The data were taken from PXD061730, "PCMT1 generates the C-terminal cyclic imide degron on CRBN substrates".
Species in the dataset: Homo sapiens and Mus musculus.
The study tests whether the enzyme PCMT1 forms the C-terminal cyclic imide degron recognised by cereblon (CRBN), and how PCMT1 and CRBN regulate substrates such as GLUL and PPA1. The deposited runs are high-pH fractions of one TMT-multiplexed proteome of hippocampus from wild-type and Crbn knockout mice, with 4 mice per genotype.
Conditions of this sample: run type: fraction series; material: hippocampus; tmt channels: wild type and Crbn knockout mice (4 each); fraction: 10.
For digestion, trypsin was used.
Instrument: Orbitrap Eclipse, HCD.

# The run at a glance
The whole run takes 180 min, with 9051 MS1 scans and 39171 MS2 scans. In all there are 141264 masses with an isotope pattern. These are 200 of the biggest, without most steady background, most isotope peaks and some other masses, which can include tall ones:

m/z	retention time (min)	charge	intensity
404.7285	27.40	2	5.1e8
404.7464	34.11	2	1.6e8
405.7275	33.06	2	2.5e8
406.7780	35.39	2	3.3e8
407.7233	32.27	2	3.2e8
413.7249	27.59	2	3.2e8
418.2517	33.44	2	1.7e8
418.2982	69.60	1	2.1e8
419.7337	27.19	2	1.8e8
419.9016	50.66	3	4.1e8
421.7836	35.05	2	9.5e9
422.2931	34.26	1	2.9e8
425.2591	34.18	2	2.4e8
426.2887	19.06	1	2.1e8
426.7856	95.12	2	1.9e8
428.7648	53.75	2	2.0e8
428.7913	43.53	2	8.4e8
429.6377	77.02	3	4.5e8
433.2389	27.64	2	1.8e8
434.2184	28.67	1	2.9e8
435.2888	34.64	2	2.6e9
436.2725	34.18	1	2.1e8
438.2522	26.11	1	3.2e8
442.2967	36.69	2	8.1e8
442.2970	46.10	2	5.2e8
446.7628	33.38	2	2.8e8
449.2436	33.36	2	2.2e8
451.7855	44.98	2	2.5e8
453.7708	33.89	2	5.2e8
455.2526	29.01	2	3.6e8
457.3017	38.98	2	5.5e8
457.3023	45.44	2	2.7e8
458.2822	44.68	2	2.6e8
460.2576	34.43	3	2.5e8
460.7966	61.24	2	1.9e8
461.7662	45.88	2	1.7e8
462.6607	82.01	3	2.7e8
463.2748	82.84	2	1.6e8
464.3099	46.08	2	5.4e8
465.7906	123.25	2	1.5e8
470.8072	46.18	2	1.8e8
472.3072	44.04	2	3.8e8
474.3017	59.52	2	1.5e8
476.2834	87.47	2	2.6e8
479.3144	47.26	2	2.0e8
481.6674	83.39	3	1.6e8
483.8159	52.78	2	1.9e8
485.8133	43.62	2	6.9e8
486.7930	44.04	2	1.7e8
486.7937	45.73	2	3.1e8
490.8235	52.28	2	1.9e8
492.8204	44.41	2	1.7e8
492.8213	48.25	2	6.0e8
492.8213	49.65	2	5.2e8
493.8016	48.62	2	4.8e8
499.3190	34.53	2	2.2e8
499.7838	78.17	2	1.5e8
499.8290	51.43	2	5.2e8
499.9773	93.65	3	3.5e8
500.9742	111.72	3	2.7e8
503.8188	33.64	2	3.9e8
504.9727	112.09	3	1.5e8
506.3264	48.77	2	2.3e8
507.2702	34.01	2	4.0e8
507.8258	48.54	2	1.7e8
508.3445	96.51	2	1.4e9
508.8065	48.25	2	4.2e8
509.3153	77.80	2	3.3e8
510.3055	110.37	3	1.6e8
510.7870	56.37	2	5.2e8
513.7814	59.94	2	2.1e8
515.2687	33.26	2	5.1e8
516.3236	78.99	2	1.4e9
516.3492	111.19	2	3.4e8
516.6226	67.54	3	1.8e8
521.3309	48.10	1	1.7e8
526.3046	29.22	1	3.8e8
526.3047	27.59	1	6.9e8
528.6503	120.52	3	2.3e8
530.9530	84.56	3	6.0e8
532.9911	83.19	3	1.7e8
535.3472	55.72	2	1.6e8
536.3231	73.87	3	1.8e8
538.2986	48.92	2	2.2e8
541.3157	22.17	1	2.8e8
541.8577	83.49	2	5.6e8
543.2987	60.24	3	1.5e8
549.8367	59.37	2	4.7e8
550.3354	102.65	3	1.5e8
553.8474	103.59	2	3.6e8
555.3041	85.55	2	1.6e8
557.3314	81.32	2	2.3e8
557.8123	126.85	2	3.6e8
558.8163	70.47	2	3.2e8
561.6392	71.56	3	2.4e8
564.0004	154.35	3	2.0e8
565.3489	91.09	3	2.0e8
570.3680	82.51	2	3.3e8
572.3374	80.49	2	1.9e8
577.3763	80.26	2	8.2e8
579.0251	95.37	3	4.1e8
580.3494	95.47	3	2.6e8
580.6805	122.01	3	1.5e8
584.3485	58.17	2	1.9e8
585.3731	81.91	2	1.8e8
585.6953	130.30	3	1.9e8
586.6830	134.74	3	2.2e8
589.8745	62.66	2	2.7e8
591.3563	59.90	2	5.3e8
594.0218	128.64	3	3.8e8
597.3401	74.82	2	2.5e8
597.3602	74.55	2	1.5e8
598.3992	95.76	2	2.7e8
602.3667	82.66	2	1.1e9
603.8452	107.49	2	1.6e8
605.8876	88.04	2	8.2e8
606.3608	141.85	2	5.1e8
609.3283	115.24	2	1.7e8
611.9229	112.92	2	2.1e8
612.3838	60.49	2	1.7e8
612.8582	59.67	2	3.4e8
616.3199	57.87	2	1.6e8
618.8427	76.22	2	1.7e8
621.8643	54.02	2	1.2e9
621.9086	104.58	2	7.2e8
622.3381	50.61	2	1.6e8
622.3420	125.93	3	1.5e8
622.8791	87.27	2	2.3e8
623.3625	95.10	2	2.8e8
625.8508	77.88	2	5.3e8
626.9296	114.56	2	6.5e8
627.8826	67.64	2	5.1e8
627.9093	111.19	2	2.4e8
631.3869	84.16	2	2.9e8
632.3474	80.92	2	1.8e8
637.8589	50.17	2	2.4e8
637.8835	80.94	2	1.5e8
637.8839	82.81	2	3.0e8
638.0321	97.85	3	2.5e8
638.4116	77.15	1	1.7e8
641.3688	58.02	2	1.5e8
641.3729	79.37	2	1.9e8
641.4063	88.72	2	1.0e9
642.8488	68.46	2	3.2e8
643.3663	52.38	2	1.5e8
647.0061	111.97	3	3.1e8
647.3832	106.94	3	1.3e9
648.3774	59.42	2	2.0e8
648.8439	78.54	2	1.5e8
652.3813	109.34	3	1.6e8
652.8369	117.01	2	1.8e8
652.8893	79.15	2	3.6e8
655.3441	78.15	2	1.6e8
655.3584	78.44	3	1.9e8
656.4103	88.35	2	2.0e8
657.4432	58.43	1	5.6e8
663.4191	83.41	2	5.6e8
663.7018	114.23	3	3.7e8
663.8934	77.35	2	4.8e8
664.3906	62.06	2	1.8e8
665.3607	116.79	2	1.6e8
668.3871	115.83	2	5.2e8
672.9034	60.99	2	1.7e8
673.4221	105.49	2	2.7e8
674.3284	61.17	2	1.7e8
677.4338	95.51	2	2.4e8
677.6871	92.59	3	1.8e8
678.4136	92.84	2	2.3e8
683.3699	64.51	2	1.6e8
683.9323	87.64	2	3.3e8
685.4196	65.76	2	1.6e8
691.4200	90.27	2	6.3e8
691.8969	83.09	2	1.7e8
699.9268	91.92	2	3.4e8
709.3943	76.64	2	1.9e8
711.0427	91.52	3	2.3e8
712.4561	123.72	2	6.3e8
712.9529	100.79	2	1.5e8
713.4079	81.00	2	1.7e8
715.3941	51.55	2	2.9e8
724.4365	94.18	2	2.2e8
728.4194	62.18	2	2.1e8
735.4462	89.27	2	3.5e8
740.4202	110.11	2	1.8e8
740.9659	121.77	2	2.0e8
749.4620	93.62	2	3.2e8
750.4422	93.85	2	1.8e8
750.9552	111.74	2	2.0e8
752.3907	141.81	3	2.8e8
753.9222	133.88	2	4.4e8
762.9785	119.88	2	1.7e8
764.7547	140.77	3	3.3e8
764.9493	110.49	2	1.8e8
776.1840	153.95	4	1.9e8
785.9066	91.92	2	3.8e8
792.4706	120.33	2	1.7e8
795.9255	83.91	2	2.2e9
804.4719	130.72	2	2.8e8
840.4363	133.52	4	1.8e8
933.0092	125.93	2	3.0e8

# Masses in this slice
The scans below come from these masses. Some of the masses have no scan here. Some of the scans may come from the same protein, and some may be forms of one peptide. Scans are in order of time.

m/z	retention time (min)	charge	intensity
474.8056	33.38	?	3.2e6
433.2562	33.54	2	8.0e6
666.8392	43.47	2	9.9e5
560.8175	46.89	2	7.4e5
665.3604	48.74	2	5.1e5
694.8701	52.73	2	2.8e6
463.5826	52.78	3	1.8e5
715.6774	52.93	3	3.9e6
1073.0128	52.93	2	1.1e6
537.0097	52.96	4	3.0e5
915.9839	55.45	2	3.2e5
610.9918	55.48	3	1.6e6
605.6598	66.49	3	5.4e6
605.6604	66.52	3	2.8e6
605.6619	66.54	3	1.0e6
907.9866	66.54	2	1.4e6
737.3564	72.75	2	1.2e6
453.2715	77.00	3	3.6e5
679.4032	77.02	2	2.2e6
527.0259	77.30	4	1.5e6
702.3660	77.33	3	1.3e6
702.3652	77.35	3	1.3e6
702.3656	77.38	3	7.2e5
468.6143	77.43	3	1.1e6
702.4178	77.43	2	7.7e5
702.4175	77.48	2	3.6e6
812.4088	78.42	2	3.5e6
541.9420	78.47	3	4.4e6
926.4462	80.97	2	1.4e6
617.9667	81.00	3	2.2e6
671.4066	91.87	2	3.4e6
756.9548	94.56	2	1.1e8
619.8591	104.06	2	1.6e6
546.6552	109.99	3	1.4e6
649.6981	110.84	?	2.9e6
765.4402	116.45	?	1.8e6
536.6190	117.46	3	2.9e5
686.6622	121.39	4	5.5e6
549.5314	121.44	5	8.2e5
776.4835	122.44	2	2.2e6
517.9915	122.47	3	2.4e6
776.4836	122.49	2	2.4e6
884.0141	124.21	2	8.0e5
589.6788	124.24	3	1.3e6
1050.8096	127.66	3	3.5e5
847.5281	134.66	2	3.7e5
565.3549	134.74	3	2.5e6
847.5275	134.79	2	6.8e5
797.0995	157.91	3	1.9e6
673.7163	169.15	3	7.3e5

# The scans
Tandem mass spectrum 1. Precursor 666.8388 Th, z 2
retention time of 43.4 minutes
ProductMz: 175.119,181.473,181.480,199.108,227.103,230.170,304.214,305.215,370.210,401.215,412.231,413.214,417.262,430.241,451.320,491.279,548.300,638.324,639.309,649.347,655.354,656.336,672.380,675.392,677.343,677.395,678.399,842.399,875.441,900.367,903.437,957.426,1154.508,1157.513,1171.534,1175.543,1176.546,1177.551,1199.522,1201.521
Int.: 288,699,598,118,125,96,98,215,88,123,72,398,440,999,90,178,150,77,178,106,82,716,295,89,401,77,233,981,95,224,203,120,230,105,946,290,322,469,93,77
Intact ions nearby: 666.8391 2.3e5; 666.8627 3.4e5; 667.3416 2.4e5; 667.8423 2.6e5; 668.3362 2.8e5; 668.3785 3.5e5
Proposed sequence: [+304.2071]-ADGEPEPASR
Match confidence: high
Protein: Neurotensin receptor type 2 (Ntsr2, P70310)
Peak identities:
y1: 175.12
internal-EP-CO: 199.11
internal-EP: 227.10
whole tag: 305.22
y4-H2O: 412.23
y4-NH3: 413.21
y4: 430.24
b2: 491.28
b3: 548.30
y6-H2O: 638.32
y6-NH3: 639.31
a4: 649.35
y6: 656.34
b4: 677.34
y8: 842.40
a6: 875.44
b6: 903.44
y9: 957.43

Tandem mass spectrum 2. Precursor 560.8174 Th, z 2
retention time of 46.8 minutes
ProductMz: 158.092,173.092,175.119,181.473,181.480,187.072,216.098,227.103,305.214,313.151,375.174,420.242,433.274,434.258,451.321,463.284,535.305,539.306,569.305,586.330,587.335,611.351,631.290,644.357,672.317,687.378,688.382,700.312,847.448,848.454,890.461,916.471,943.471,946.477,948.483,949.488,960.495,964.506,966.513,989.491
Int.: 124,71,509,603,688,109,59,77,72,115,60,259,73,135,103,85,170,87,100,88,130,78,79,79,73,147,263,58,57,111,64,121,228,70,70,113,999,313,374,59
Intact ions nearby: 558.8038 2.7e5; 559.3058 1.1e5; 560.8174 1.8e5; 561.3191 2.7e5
Proposed sequence: [+304.2071]-ETPTNVR
Match confidence: fairly high
Protein: Spire type actin nucleation factor 1 (Spire1, A0A5H1ZRL1)
Peak identities:
y1-NH3: 158.09
y1: 175.12
whole tag: 305.21
b1: 434.26
b2: 535.31
y5-NH3: 569.31
y5: 586.33
y6: 687.38
b5: 847.45

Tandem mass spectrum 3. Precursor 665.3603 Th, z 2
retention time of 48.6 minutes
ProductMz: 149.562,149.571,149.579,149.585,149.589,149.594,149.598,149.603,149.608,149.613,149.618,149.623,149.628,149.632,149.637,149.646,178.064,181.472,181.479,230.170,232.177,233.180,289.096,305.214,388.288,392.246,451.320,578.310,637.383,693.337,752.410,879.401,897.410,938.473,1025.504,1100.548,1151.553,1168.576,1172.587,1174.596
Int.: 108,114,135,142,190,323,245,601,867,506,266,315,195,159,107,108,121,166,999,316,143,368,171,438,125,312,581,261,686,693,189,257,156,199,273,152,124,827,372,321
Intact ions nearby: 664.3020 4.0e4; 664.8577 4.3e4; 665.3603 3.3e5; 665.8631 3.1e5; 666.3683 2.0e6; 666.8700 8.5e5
Proposed sequence: [+304.2071]-SGEDGEK[+304.2071]
Match confidence: high
Protein: Matrin-3 (Matr3, Q8K310)
Peak identities:
whole tag: 305.21
b1: 392.25
y1: 451.32
b3: 578.31
y3: 637.38
b4: 693.34
y4: 752.41
b6: 879.40
y6: 938.47

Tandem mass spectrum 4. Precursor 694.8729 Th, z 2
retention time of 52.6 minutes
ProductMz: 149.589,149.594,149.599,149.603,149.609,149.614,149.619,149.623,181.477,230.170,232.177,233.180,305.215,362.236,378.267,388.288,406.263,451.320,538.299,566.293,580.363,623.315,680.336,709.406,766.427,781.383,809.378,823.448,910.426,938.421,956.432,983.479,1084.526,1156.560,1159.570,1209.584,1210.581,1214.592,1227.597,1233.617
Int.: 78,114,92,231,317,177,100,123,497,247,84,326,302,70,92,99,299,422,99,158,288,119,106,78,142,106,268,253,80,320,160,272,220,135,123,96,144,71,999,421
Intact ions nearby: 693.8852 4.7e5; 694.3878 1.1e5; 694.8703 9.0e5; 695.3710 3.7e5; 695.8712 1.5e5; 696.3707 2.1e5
Proposed sequence: [+304.2071]-TC[+57.0215]GGEEK[+304.2071]
Match confidence: high
Protein: Phosphorylase b kinase regulatory subunit beta (Phkb, Q7TSH2)
Peak identities:
whole tag: 305.22
a1: 378.27
b1: 406.26
y1: 451.32
a2: 538.30
b2: 566.29
y2: 580.36
b3: 623.32
b4: 680.34
y3: 709.41
y4: 766.43
a5: 781.38
b5: 809.38
y5: 823.45
a6: 910.43
b6: 938.42
y6: 983.48

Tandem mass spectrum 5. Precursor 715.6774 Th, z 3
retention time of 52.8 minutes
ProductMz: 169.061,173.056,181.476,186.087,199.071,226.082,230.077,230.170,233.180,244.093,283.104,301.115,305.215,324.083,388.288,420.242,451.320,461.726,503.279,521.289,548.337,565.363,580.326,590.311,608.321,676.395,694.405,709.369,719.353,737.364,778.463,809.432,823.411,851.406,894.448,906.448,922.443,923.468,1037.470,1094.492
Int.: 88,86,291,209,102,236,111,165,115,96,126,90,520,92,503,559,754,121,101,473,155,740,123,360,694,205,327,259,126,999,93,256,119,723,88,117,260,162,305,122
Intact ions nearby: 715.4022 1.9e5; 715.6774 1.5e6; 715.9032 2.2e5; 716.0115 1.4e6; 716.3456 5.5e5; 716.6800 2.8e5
Proposed sequence: [+304.2071]-DTSENADGQNDENK[+304.2071]
Match confidence: high
Protein: Matrin-3 (Matr3, Q8K310)
Peak identities:
internal-DG: 173.06
internal-NA: 186.09
internal-EN-H2O: 226.08
internal-ND: 230.08
internal-EN: 244.09
internal-NAD: 301.12
whole tag: 305.22
b1: 420.24
y1: 451.32
b2-H2O: 503.28
b2: 521.29
y2-NH3: 548.34
y2: 565.36
a3: 580.33
b3-H2O: 590.31
b3: 608.32
y3-H2O: 676.40
y3: 694.41
a4: 709.37
b4-H2O: 719.35
b4: 737.36
y4: 809.43
a5: 823.41
b5: 851.41
a6: 894.45
y5-NH3: 906.45
b6: 922.44
y5: 923.47
b7: 1037.47
b8: 1094.49

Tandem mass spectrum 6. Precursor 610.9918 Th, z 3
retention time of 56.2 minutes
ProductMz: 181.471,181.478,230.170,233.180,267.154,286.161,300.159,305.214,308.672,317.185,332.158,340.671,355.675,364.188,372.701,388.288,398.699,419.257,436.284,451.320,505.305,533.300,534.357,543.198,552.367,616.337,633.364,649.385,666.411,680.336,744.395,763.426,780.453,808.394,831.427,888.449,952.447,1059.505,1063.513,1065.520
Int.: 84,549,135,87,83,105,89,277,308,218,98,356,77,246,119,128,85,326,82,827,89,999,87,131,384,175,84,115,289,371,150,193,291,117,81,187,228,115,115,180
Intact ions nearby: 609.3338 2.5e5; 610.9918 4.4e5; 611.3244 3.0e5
Proposed sequence: [+304.2071]-NNM[+15.9949]QSGVNNTK[+304.2071]
Match confidence: high
Protein: NADH dehydrogenase [ubiquinone] iron-sulfur protein 4, mitochondrial (Ndufs4, Q9CXZ1)
Peak identities:
whole tag: 305.21
b1: 419.26
y1: 451.32
a2: 505.31
b2: 533.30
y2-H2O: 534.36
y2: 552.37
b3-CH4SO: 616.34
y3-NH3: 649.39
y3: 666.41
b3: 680.34
b4-CH4SO: 744.40
y4-NH3: 763.43
y4: 780.45
b4: 808.39
b5-CH4SO: 831.43
b6-CH4SO: 888.45
b6: 952.45

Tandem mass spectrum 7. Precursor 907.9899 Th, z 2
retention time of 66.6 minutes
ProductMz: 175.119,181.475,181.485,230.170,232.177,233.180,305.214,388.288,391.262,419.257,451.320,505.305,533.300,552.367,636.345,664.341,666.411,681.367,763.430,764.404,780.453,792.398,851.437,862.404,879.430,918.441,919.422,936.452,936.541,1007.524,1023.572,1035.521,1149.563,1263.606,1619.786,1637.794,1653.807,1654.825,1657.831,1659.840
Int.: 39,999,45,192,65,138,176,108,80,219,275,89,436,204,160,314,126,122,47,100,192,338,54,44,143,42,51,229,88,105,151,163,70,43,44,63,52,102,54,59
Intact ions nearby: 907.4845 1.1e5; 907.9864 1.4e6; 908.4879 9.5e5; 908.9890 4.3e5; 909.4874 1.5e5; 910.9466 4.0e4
Relative to scan 6, this peptide measures about 15.99 Da lighter. Shared peaks include scan 6's b1, b2, y1, y2, y3 and y4. Moved by the same mass: that scan's b3 to 664.34, b4 to 792.40, b6 to 936.45.
Proposed sequence: [+304.2071]-NNMQSGVNNTK[+304.2071]
Match confidence: high
Protein: NADH dehydrogenase [ubiquinone] iron-sulfur protein 4, mitochondrial (Ndufs4, Q9CXZ1)
Peak identities:
whole tag: 305.21
a1: 391.26
b1: 419.26
y1: 451.32
a2: 505.31
b2: 533.30
y2: 552.37
a3: 636.35
b3: 664.34
y3: 666.41
y4-NH3: 763.43
a4: 764.40
y4: 780.45
b4: 792.40
a5: 851.44
b5-NH3: 862.40
b5: 879.43
b6-H2O: 918.44
b6-NH3: 919.42
b6: 936.45
y6: 936.54
a7: 1007.52
y7: 1023.57
b7: 1035.52
b8: 1149.56
b9: 1263.61

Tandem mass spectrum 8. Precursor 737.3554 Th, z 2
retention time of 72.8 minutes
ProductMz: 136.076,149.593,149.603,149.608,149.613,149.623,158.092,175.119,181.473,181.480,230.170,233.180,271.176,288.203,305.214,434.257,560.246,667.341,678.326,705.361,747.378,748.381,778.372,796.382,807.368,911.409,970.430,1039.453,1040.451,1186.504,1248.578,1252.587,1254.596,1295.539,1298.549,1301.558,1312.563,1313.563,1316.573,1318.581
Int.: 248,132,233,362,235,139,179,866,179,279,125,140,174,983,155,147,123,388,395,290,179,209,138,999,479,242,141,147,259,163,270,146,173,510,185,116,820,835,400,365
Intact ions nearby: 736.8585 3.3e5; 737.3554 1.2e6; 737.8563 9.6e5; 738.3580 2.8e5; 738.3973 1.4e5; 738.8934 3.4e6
Proposed sequence: [+304.2071]-EEDEYSELR
Match confidence: high
Protein: Mutated in colorectal cancers (Mcc, E9PWI3)
Peak identities:
immonium Y: 136.08
y1-NH3: 158.09
y1: 175.12
y2-NH3: 271.18
y2: 288.20
whole tag: 305.21
b1: 434.26
y5: 667.34
b3: 678.33
y6-H2O: 778.37
y6: 796.38
b4: 807.37
y7: 911.41
b5: 970.43
b6-H2O: 1039.45
y8: 1040.45
b7: 1186.50

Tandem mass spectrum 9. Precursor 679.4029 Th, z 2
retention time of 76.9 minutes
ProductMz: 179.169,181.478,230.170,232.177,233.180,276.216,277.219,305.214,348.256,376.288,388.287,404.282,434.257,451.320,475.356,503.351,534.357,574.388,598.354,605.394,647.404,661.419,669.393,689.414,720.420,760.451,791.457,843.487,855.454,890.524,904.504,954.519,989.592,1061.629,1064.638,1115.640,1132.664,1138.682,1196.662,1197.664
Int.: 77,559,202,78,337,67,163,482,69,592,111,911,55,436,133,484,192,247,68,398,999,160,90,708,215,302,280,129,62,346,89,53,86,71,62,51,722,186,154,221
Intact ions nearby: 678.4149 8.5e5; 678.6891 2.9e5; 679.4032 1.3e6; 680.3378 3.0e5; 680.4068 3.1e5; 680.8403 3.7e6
Proposed sequence: [+304.2071]-VVADAM[+15.9949]K[+304.2071]
Match confidence: high
Protein: Unconventional myosin-Id (Myo1d, Q5SYD0)
Peak identities:
whole tag: 305.21
a1: 376.29
b1: 404.28
y1: 451.32
a2: 475.36
b2: 503.35
y2-CH4SO: 534.36
b3: 574.39
y2: 598.35
y3-CH4SO: 605.39
prec-CH4SO++: 647.40
a4: 661.42
y3: 669.39
b4: 689.41
y4-CH4SO: 720.42
b5: 760.45
y5-CH4SO: 791.46
b6-CH4SO: 843.49
y5: 855.45
y6-CH4SO: 890.52
y6: 954.52

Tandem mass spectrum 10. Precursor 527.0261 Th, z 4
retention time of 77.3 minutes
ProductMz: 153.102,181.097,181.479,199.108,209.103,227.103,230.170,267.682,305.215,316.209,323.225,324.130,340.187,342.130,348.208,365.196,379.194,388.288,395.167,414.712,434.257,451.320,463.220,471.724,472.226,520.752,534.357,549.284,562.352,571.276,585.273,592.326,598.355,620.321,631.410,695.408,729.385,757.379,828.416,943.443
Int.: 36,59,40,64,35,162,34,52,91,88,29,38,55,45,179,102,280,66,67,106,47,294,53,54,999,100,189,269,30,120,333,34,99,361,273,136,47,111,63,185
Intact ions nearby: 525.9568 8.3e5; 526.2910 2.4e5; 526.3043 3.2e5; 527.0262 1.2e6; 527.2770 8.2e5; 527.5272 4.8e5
Proposed sequence: [+304.2071]-EDAHADPEIQPM[+15.9949]K[+304.2071]
Match confidence: high
Protein: Neuronal cell adhesion molecule (Nrcam, Q810U4)
Peak identities:
internal-PE-CO: 199.11
internal-AH: 209.10
internal-PE: 227.10
whole tag: 305.22
y3-CH4SO++: 316.21
internal-DAH: 324.13
internal-PEI: 340.19
internal-DPE: 342.13
y3++: 348.21
b4++: 379.19
internal-DAHA: 395.17
b5++: 414.71
b1: 434.26
y1: 451.32
b6-H2O++: 463.22
b6++: 472.23
b7++: 520.75
y2-CH4SO: 534.36
b2: 549.28
b8++: 585.27
a3: 592.33
y2: 598.36
b3: 620.32
y3-CH4SO: 631.41
y3: 695.41
a4: 729.39
b4: 757.38
b5: 828.42
b6: 943.44

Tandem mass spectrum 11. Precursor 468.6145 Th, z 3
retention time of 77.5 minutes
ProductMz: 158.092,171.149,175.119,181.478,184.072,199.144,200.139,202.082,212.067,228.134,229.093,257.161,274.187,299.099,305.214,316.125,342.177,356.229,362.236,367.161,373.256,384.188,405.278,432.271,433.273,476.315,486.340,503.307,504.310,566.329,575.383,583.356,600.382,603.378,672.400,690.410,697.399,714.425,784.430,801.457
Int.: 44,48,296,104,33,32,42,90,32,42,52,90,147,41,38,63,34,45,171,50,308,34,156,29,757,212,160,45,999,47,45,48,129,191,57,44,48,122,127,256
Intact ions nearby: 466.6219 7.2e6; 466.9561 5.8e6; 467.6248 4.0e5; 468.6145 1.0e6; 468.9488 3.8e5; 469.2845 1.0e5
Proposed sequence: [+304.2071]-GAAVSNNIVVR
Match confidence: high
Protein: Neuronal cell adhesion molecule (Nrcam, Q810U4)
Peak identities:
y1-NH3: 158.09
internal-VV-CO: 171.15
y1: 175.12
internal-SN-H2O: 184.07
internal-VV: 199.14
internal-NI-CO: 200.14
internal-SN: 202.08
internal-NI: 228.13
internal-NN: 229.09
y2-NH3: 257.16
y2: 274.19
whole tag: 305.21
internal-SNN: 316.13
internal-NNI: 342.18
y3-NH3: 356.23
b1: 362.24
y3: 373.26
a2: 405.28
b2: 433.27
a3: 476.32
y4: 486.34
b3: 504.31
a4: 575.38
y5-NH3: 583.36
y5: 600.38
b4: 603.38
b5-H2O: 672.40
b5: 690.41
y6-NH3: 697.40
y6: 714.43
y7-NH3: 784.43
y7: 801.46

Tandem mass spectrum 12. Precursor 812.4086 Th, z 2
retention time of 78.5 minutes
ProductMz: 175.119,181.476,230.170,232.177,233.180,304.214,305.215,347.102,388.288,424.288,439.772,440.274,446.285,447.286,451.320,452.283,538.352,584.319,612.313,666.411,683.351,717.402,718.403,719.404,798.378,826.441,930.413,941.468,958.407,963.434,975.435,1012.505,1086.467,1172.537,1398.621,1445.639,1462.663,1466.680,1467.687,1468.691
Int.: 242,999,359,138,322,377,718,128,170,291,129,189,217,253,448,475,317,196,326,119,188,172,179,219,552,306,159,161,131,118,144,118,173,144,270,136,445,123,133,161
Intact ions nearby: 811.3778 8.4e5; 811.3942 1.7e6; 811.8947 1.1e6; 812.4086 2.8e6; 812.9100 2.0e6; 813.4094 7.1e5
Proposed sequence: [+304.2071]-FC[+57.0215]ADC[+57.0215]QSK[+304.2071]
Match confidence: high
Protein: Stromal membrane-associated protein 2 (Smap2, Q7TN29)
Peak identities:
whole tag: 305.22
internal-C[+57.0215]AD: 347.10
a1: 424.29
y1: 451.32
b1: 452.28
y2: 538.35
a2: 584.32
b2: 612.31
y3: 666.41
b3: 683.35
b4: 798.38
y4: 826.44
a5: 930.41
y5: 941.47
b5: 958.41
y6: 1012.51
b6: 1086.47
y7: 1172.54

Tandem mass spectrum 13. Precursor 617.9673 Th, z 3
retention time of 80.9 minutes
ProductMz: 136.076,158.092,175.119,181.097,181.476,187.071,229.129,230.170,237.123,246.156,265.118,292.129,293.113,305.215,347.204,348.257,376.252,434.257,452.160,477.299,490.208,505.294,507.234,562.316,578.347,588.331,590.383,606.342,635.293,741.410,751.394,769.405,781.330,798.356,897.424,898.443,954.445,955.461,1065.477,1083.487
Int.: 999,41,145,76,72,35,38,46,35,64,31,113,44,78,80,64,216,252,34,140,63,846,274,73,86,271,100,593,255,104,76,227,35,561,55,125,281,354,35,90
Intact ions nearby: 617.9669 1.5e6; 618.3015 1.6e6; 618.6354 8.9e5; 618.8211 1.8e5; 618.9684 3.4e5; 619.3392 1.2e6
Proposed sequence: [+304.2071]-AETYEGVYQC[+57.0215]TAR
Match confidence: high
Protein: Neuronal cell adhesion molecule (Nrcam, Q810U4)
Peak identities:
immonium Y: 136.08
y1-NH3: 158.09
y1: 175.12
internal-EG: 187.07
y2-NH3: 229.13
internal-TY-CO: 237.12
y2: 246.16
internal-TY: 265.12
internal-YQ: 292.13
internal-YE: 293.11
whole tag: 305.22
y3: 347.20
a1: 348.26
b1: 376.25
internal-YQC[+57.0215]: 452.16
a2: 477.30
y4-NH3: 490.21
b2: 505.29
y4: 507.23
a3: 578.35
b3-H2O: 588.33
b3: 606.34
y5: 635.29
a4: 741.41
b4-H2O: 751.39
b4: 769.41
y6-NH3: 781.33
y6: 798.36
y7: 897.42
b5: 898.44
y8: 954.45
b6: 955.46
y9-H2O: 1065.48
y9: 1083.49

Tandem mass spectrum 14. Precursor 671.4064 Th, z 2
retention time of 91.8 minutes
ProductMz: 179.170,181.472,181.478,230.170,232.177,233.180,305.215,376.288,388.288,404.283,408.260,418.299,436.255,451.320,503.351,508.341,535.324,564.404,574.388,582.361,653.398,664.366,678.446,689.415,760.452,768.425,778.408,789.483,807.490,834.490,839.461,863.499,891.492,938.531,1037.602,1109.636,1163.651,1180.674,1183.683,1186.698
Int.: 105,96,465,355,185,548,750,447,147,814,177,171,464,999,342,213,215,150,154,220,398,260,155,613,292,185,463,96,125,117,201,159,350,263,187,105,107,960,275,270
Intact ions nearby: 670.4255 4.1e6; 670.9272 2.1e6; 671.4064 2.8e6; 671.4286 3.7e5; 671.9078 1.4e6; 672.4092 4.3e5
Against scan 9, the neutral mass is about 15.99 Da lighter. Recurring here: scan 9's b1, b2, b3, b4, b5 and y1. Shifted by that mass: that scan's y2 to 582.36, y3 to 653.40, y5 to 839.46, y6 to 938.53.
Proposed sequence: [+304.2071]-VVADAMK[+304.2071]
Match confidence: high
Protein: Unconventional myosin-Id (Myo1d, Q5SYD0)
Peak identities:
whole tag: 305.22
a1: 376.29
b1: 404.28
y1: 451.32
b2: 503.35
b3: 574.39
y2: 582.36
y3: 653.40
b4: 689.42
b5: 760.45
y4: 768.43
y5: 839.46
a6: 863.50
b6: 891.49
y6: 938.53

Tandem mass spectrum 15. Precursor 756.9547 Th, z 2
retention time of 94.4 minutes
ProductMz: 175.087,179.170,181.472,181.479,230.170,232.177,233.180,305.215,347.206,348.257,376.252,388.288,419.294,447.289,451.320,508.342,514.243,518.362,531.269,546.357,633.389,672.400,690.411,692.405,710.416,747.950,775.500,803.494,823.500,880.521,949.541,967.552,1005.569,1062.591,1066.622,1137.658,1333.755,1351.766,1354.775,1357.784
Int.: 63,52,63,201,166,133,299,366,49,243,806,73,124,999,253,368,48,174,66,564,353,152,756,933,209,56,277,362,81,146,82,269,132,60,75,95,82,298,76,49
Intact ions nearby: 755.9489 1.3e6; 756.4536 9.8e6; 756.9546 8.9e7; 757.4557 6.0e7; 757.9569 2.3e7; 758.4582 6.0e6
Proposed sequence: unassigned

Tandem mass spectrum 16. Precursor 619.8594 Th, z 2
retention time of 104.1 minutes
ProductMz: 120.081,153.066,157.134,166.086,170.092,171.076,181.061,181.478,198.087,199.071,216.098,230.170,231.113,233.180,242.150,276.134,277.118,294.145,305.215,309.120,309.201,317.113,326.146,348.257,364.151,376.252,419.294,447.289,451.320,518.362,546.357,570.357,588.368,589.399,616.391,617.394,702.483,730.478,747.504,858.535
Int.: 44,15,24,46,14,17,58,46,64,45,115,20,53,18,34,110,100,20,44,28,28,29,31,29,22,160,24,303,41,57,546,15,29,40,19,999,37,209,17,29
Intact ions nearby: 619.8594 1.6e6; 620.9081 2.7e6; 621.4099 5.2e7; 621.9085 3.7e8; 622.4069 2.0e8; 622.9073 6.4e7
Proposed sequence: [+304.2071]-AAVAIQSQF
Match confidence: high
Protein: Calmodulin regulator protein PCP4 (Pcp4, P63054)
Peak identities:
immonium F: 120.08
y1: 166.09
internal-QS-H2O: 198.09
internal-QS: 216.10
internal-IQ: 242.15
y2-H2O: 276.13
y2-NH3: 277.12
y2: 294.15
whole tag: 305.22
a1: 348.26
y3-NH3: 364.15
b1: 376.25
a2: 419.29
b2: 447.29
a3: 518.36
b3: 546.36
a4: 589.40
b4: 617.39
a5: 702.48
b5: 730.48
b6: 858.54

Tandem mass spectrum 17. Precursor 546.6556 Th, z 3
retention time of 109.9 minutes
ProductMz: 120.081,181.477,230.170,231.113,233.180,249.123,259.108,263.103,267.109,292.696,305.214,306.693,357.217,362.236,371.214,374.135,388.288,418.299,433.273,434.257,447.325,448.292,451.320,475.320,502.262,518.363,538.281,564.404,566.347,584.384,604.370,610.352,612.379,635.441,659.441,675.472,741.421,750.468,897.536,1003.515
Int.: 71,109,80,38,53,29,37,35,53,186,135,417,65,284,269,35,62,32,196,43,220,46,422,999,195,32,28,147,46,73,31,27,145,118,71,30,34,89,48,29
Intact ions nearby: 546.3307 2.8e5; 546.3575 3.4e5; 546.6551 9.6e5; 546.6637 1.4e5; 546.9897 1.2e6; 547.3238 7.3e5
Proposed sequence: [+304.2071]-GLHEFDALK[+304.2071]
Match confidence: high
Protein: Phosphatidylinositol 4,5-bisphosphate 3-kinase catalytic subunit beta isoform (Pik3cb, Q8BTI9)
Peak identities:
immonium F: 120.08
internal-FD: 263.10
internal-HE: 267.11
whole tag: 305.21
b3++: 306.69
b1: 362.24
b4++: 371.21
a2: 447.33
y1: 451.32
b2: 475.32
b6++: 502.26
y2: 564.40
a3: 584.38
b3: 612.38
y3: 635.44
b4: 741.42
y4: 750.47
y5: 897.54
b6: 1003.52

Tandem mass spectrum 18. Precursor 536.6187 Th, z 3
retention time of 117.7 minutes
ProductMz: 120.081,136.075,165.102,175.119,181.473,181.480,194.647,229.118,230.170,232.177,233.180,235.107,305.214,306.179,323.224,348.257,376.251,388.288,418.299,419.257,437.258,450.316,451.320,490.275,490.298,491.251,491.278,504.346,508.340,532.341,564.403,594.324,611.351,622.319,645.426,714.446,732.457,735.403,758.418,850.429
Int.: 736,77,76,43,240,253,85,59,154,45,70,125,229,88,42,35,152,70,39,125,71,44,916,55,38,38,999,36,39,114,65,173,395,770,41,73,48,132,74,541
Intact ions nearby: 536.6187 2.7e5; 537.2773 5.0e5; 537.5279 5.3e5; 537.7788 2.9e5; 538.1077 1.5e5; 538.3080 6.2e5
Proposed sequence: [+304.2071]-ADMLDFC[+57.0215]K[+304.2071]
Match confidence: high
Protein: FERRY endosomal RAB5 effector complex subunit 3 (Ferry3, Q91YN0)
Peak identities:
immonium F: 120.08
internal-LD: 229.12
whole tag: 305.21
y2++: 306.18
a1: 348.26
b1: 376.25
y1: 451.32
b2: 491.28
a3: 594.32
y2: 611.35
b3: 622.32
b4: 735.40
y3: 758.42
b5: 850.43

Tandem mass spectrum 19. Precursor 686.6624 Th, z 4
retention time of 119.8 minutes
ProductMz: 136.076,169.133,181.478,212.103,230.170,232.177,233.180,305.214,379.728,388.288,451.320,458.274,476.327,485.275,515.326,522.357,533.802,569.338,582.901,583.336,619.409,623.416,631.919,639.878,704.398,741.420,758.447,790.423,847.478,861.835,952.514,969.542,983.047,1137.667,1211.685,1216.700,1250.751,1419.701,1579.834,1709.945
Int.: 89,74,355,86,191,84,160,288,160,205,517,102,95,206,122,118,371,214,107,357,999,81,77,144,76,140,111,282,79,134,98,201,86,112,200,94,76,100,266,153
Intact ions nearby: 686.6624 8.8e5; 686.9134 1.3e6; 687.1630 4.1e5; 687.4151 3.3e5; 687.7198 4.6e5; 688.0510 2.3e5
Proposed sequence: [+304.2071]-ARPEPNPVIEGDLK[+304.2071]PAK[+304.2071]
Match confidence: high
Protein: NADH dehydrogenase [ubiquinone] 1 alpha subcomplex subunit 8 (Ndufa8, Q9DCJ5)
Peak identities:
internal-PN: 212.10
whole tag: 305.21
b4++: 379.73
y1: 451.32
b6++: 485.28
b2-NH3: 515.33
y2: 522.36
b7++: 533.80
y5++: 582.90
b8++: 583.34
y3: 619.41
b9++: 639.88
b10++: 704.40
b4: 758.45
b12++: 790.42
b6-NH3: 952.51
b6: 969.54
b12: 1579.83

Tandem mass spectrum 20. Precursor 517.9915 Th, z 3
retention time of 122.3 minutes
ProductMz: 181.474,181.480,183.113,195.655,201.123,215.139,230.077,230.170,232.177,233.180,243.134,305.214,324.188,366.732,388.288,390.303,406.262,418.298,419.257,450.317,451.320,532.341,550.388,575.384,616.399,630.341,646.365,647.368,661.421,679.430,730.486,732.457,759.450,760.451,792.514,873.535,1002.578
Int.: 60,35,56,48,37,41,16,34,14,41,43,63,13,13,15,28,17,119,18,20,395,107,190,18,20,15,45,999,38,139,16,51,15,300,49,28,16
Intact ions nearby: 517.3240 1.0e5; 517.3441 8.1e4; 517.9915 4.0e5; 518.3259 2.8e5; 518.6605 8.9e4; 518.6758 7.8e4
Proposed sequence: [+304.2071]-INDIIEVK[+304.2071]
Match confidence: high
Protein: Unconventional myosin-Id (Myo1d, Q5SYD0)
Peak identities:
internal-IE-CO: 215.14
internal-ND: 230.08
internal-IE: 243.13
whole tag: 305.21
a1: 390.30
b1: 418.30
y1: 451.32
b2: 532.34
y2: 550.39
b3-NH3: 630.34
b3: 647.37
y3-H2O: 661.42
y3: 679.43
a4: 732.46
b4: 760.45
y4: 792.51
b5: 873.54
b6: 1002.58

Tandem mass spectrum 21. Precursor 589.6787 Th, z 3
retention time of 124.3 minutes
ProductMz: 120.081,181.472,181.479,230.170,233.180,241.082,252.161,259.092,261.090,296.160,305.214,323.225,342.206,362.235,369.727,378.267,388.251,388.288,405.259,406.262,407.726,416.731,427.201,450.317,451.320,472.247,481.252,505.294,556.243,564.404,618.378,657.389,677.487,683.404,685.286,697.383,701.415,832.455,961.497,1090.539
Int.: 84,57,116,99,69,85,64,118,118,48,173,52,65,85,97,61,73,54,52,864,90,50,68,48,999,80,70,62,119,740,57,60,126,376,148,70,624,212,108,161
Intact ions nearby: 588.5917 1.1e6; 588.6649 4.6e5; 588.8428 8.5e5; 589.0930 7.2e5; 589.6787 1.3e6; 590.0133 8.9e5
Proposed sequence: [+304.2071]-TPPTMEEILK[+304.2071]
Match confidence: high
Protein: NADH dehydrogenase [ubiquinone] 1 alpha subcomplex assembly factor 2 (Ndufaf2, Q59J78)
Peak identities:
internal-EE-H2O: 241.08
internal-EE: 259.09
internal-ME: 261.09
internal-PPT: 296.16
whole tag: 305.21
a1: 378.27
b1: 406.26
internal-PPTM: 427.20
y1: 451.32
internal-PPTME: 556.24
y2: 564.40
y3: 677.49
b4-H2O: 683.40
internal-PPTMEE: 685.29
b4: 701.42
b5: 832.46
b6: 961.50
b7: 1090.54

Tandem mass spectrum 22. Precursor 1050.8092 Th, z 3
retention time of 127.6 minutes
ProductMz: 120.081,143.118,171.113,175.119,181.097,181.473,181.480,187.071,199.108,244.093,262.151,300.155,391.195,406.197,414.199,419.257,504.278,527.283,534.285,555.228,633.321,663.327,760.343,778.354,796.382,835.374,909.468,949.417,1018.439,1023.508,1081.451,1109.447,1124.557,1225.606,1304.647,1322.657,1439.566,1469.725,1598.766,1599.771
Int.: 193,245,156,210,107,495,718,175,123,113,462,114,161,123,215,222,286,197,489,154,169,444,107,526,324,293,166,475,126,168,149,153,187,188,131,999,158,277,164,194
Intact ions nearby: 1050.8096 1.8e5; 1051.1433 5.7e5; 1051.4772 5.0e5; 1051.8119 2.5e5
Proposed sequence: [+304.2071]-NDEN[+0.9840]GNC[+57.0215]SGEGIEFPTTNLYELESR
Match confidence: high
Protein: Ubiquitin carboxyl-terminal hydrolase 24 (Usp24, B1AY13)
Peak identities:
immonium F: 120.08
internal-GI-CO: 143.12
internal-GI: 171.11
y1: 175.12
internal-PT-H2O: 181.10
internal-GE: 187.07
internal-PT: 199.11
internal-GEG: 244.09
y2: 262.15
internal-EGI: 300.16
y3: 391.20
internal-LYE: 406.20
internal-PTTN: 414.20
b1: 419.26
y4: 504.28
internal-PTTNL: 527.28
b2: 534.29
y5: 633.32
b3: 663.33
b4-H2O: 760.34
b4: 778.35
y6: 796.38
b5: 835.37
y7: 909.47
b6: 949.42
y8: 1023.51
a7: 1081.45
b7: 1109.45
y9: 1124.56
y10: 1225.61
y11-H2O: 1304.65
y11: 1322.66
b11: 1439.57
y12: 1469.73
y13: 1598.77
y13 isotope: 1599.77

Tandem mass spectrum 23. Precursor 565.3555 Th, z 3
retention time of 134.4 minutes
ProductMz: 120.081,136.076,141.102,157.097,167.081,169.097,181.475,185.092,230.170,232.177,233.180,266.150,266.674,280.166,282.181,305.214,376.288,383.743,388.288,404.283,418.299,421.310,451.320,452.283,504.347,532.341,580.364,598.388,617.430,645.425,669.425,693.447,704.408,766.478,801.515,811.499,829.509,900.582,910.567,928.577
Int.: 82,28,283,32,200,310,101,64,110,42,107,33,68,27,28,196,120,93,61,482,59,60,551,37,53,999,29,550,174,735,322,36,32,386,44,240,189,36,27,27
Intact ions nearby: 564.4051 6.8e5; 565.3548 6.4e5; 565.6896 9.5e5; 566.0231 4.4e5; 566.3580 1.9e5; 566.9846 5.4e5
Proposed sequence: [+304.2071]-VQLPSVPAFK[+304.2071]
Match confidence: high
Protein: Agrin (Agrn, A2ASQ1)
Peak identities:
immonium F: 120.08
internal-PA-CO: 141.10
internal-PS-CO: 157.10
internal-PS-H2O: 167.08
internal-PA: 169.10
internal-PS: 185.09
whole tag: 305.21
a1: 376.29
y4++: 383.74
b1: 404.28
y1: 451.32
a2: 504.35
b2: 532.34
y2: 598.39
a3: 617.43
b3: 645.43
y3: 669.43
y4: 766.48
a5: 801.52
b5-H2O: 811.50
b5: 829.51
a6: 900.58
b6-H2O: 910.57
b6: 928.58

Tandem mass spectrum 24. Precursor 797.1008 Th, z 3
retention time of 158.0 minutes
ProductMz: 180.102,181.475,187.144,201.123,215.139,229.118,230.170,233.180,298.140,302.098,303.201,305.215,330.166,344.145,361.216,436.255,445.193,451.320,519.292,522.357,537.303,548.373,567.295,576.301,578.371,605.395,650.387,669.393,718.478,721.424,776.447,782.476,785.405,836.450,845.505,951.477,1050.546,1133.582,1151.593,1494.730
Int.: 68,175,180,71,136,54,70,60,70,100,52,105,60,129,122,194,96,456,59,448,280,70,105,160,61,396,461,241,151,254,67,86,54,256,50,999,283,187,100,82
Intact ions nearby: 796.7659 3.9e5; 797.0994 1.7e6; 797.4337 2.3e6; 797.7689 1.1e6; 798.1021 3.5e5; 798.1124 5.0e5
Proposed sequence: [+304.2071]-MTLADDVTLDDLIM[+15.9949]AK[+304.2071]
Match confidence: high
Protein: 26S proteasome regulatory subunit 4 (Psmc1, P62192)
Peak identities:
internal-TL-CO: 187.14
internal-VT: 201.12
internal-TL: 215.14
internal-LD: 229.12
internal-ADD: 302.10
whole tag: 305.22
internal-TLD: 330.17
internal-LDD: 344.15
b1: 436.26
internal-TLDD: 445.19
y1: 451.32
b2-H2O: 519.29
y2: 522.36
b2: 537.30
y3-CH4SO: 605.40
b3: 650.39
y3: 669.39
y4-CH4SO: 718.48
b4: 721.42
y4: 782.48
b5: 836.45
b6: 951.48
b7: 1050.55
b8-H2O: 1133.58
b8: 1151.59
b11: 1494.73

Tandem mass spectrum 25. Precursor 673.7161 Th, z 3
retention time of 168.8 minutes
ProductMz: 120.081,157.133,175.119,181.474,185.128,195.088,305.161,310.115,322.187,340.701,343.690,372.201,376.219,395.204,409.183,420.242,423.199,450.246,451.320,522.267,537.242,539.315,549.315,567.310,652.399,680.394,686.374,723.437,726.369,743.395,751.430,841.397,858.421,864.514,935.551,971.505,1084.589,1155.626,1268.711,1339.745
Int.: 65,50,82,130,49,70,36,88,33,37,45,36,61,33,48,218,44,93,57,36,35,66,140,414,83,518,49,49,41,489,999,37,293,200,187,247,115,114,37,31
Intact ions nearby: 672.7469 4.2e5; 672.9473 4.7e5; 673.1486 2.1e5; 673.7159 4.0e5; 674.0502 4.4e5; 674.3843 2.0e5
Proposed sequence: [+304.2071]-DFLALALLDGHVQFR
Match confidence: high
Protein: Agrin (Agrn, A2ASQ1)
Peak identities:
immonium F: 120.08
internal-LA-CO: 157.13
y1: 175.12
internal-LA: 185.13
internal-GH: 195.09
y2-NH3: 305.16
internal-DGH: 310.12
y2: 322.19
y5++: 343.69
y6++: 372.20
internal-DGHV: 409.18
b1: 420.24
internal-LDGH: 423.20
y3: 450.25
a2: 539.32
y4: 549.32
b2: 567.31
a3: 652.40
b3: 680.39
y5: 686.37
a4: 723.44
y6-NH3: 726.37
y6: 743.40
b4: 751.43
y7-NH3: 841.40
y7: 858.42
b5: 864.51
b6: 935.55
y8: 971.51
y9: 1084.59
y10: 1155.63
y11: 1268.71
y12: 1339.75

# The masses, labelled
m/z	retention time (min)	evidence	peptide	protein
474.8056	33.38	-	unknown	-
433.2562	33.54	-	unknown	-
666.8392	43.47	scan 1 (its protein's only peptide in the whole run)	[+304.2071]-ADGEPEPASR	Ntsr2 (rests on one peptide)
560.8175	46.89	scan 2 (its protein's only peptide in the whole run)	[+304.2071]-ETPTNVR	Spire1 (rests on one peptide)
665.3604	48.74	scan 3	[+304.2071]-SGEDGEK[+304.2071]	Matr3
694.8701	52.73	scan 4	[+304.2071]-TC[+57.0215]GGEEK[+304.2071]	Phkb
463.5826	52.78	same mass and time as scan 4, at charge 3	[+304.2071]-TC[+57.0215]GGEEK[+304.2071]	Phkb
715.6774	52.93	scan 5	[+304.2071]-DTSENADGQNDENK[+304.2071]	Matr3
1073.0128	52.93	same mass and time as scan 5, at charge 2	[+304.2071]-DTSENADGQNDENK[+304.2071]	Matr3
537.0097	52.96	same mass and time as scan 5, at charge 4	[+304.2071]-DTSENADGQNDENK[+304.2071]	Matr3
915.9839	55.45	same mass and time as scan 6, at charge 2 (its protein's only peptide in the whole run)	[+304.2071]-NNM[+15.9949]QSGVNNTK[+304.2071]	Ndufs4 (rests on one peptide)
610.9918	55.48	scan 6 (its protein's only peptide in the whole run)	[+304.2071]-NNM[+15.9949]QSGVNNTK[+304.2071]	Ndufs4 (rests on one peptide)
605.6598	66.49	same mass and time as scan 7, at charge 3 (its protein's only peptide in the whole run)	[+304.2071]-NNMQSGVNNTK[+304.2071]	Ndufs4 (rests on one peptide)
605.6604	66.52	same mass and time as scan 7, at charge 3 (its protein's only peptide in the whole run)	[+304.2071]-NNMQSGVNNTK[+304.2071]	Ndufs4 (rests on one peptide)
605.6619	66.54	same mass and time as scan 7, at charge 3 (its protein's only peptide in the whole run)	[+304.2071]-NNMQSGVNNTK[+304.2071]	Ndufs4 (rests on one peptide)
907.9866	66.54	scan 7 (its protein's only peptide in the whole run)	[+304.2071]-NNMQSGVNNTK[+304.2071]	Ndufs4 (rests on one peptide)
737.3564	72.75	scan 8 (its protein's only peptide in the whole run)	[+304.2071]-EEDEYSELR	Mcc (rests on one peptide)
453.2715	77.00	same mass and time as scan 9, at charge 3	[+304.2071]-VVADAM[+15.9949]K[+304.2071]	Myo1d
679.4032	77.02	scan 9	[+304.2071]-VVADAM[+15.9949]K[+304.2071]	Myo1d
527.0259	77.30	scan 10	[+304.2071]-EDAHADPEIQPM[+15.9949]K[+304.2071]	Nrcam
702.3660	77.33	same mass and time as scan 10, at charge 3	[+304.2071]-EDAHADPEIQPM[+15.9949]K[+304.2071]	Nrcam
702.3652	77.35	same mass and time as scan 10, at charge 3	[+304.2071]-EDAHADPEIQPM[+15.9949]K[+304.2071]	Nrcam
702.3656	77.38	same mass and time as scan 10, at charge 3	[+304.2071]-EDAHADPEIQPM[+15.9949]K[+304.2071]	Nrcam
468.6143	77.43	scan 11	[+304.2071]-GAAVSNNIVVR	Nrcam
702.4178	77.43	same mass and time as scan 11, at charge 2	[+304.2071]-GAAVSNNIVVR	Nrcam
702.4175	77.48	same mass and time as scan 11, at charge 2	[+304.2071]-GAAVSNNIVVR	Nrcam
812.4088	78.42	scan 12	[+304.2071]-FC[+57.0215]ADC[+57.0215]QSK[+304.2071]	Smap2
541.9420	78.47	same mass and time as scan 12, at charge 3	[+304.2071]-FC[+57.0215]ADC[+57.0215]QSK[+304.2071]	Smap2
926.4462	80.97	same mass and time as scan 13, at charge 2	[+304.2071]-AETYEGVYQC[+57.0215]TAR	Nrcam
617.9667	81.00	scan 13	[+304.2071]-AETYEGVYQC[+57.0215]TAR	Nrcam
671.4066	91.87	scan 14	[+304.2071]-VVADAMK[+304.2071]	Myo1d
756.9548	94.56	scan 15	unknown	-
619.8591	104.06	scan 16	[+304.2071]-AAVAIQSQF	Pcp4
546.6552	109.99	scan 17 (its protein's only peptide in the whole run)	[+304.2071]-GLHEFDALK[+304.2071]	Pik3cb (rests on one peptide)
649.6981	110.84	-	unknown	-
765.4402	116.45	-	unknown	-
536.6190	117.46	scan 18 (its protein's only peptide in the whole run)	[+304.2071]-ADMLDFC[+57.0215]K[+304.2071]	Ferry3 (rests on one peptide)
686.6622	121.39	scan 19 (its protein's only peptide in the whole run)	[+304.2071]-ARPEPNPVIEGDLK[+304.2071]PAK[+304.2071]	Ndufa8 (rests on one peptide)
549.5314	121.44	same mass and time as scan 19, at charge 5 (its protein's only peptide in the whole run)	[+304.2071]-ARPEPNPVIEGDLK[+304.2071]PAK[+304.2071]	Ndufa8 (rests on one peptide)
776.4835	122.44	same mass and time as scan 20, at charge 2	[+304.2071]-INDIIEVK[+304.2071]	Myo1d
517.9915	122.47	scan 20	[+304.2071]-INDIIEVK[+304.2071]	Myo1d
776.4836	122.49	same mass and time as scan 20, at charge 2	[+304.2071]-INDIIEVK[+304.2071]	Myo1d
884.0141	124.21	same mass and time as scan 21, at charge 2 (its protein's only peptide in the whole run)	[+304.2071]-TPPTMEEILK[+304.2071]	Ndufaf2 (rests on one peptide)
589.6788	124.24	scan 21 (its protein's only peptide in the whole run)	[+304.2071]-TPPTMEEILK[+304.2071]	Ndufaf2 (rests on one peptide)
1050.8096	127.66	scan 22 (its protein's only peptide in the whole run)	[+304.2071]-NDEN[+0.9840]GNC[+57.0215]SGEGIEFPTTNLYELESR	Usp24 (rests on one peptide)
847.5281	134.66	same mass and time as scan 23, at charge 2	[+304.2071]-VQLPSVPAFK[+304.2071]	Agrn
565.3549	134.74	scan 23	[+304.2071]-VQLPSVPAFK[+304.2071]	Agrn
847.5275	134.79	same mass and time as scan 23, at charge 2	[+304.2071]-VQLPSVPAFK[+304.2071]	Agrn
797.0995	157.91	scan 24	[+304.2071]-MTLADDVTLDDLIM[+15.9949]AK[+304.2071]	Psmc1
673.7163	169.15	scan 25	[+304.2071]-DFLALALLDGHVQFR	Agrn

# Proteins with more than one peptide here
- Scans 3 and 5: 2 peptides of Matrin-3 (Matr3, Q8K310). These scans cover residues 630-636 and 756-769 of its 846 residues.
- Scans 9, 14 and 20: 2 peptides of Unconventional myosin-Id (Myo1d, Q5SYD0). These scans cover residues 249-255 and 359-366 of its 1006 residues.
- Scans 10, 11 and 13: 3 peptides of Neuronal cell adhesion molecule (Nrcam, Q810U4). These scans cover residues 108-120, 124-134 and 1156-1168 of its 1256 residues.
- Scans 23 and 25: 2 peptides of Agrin (Agrn, A2ASQ1). These scans cover residues 1251-1260 and 1301-1315 of its 1950 residues.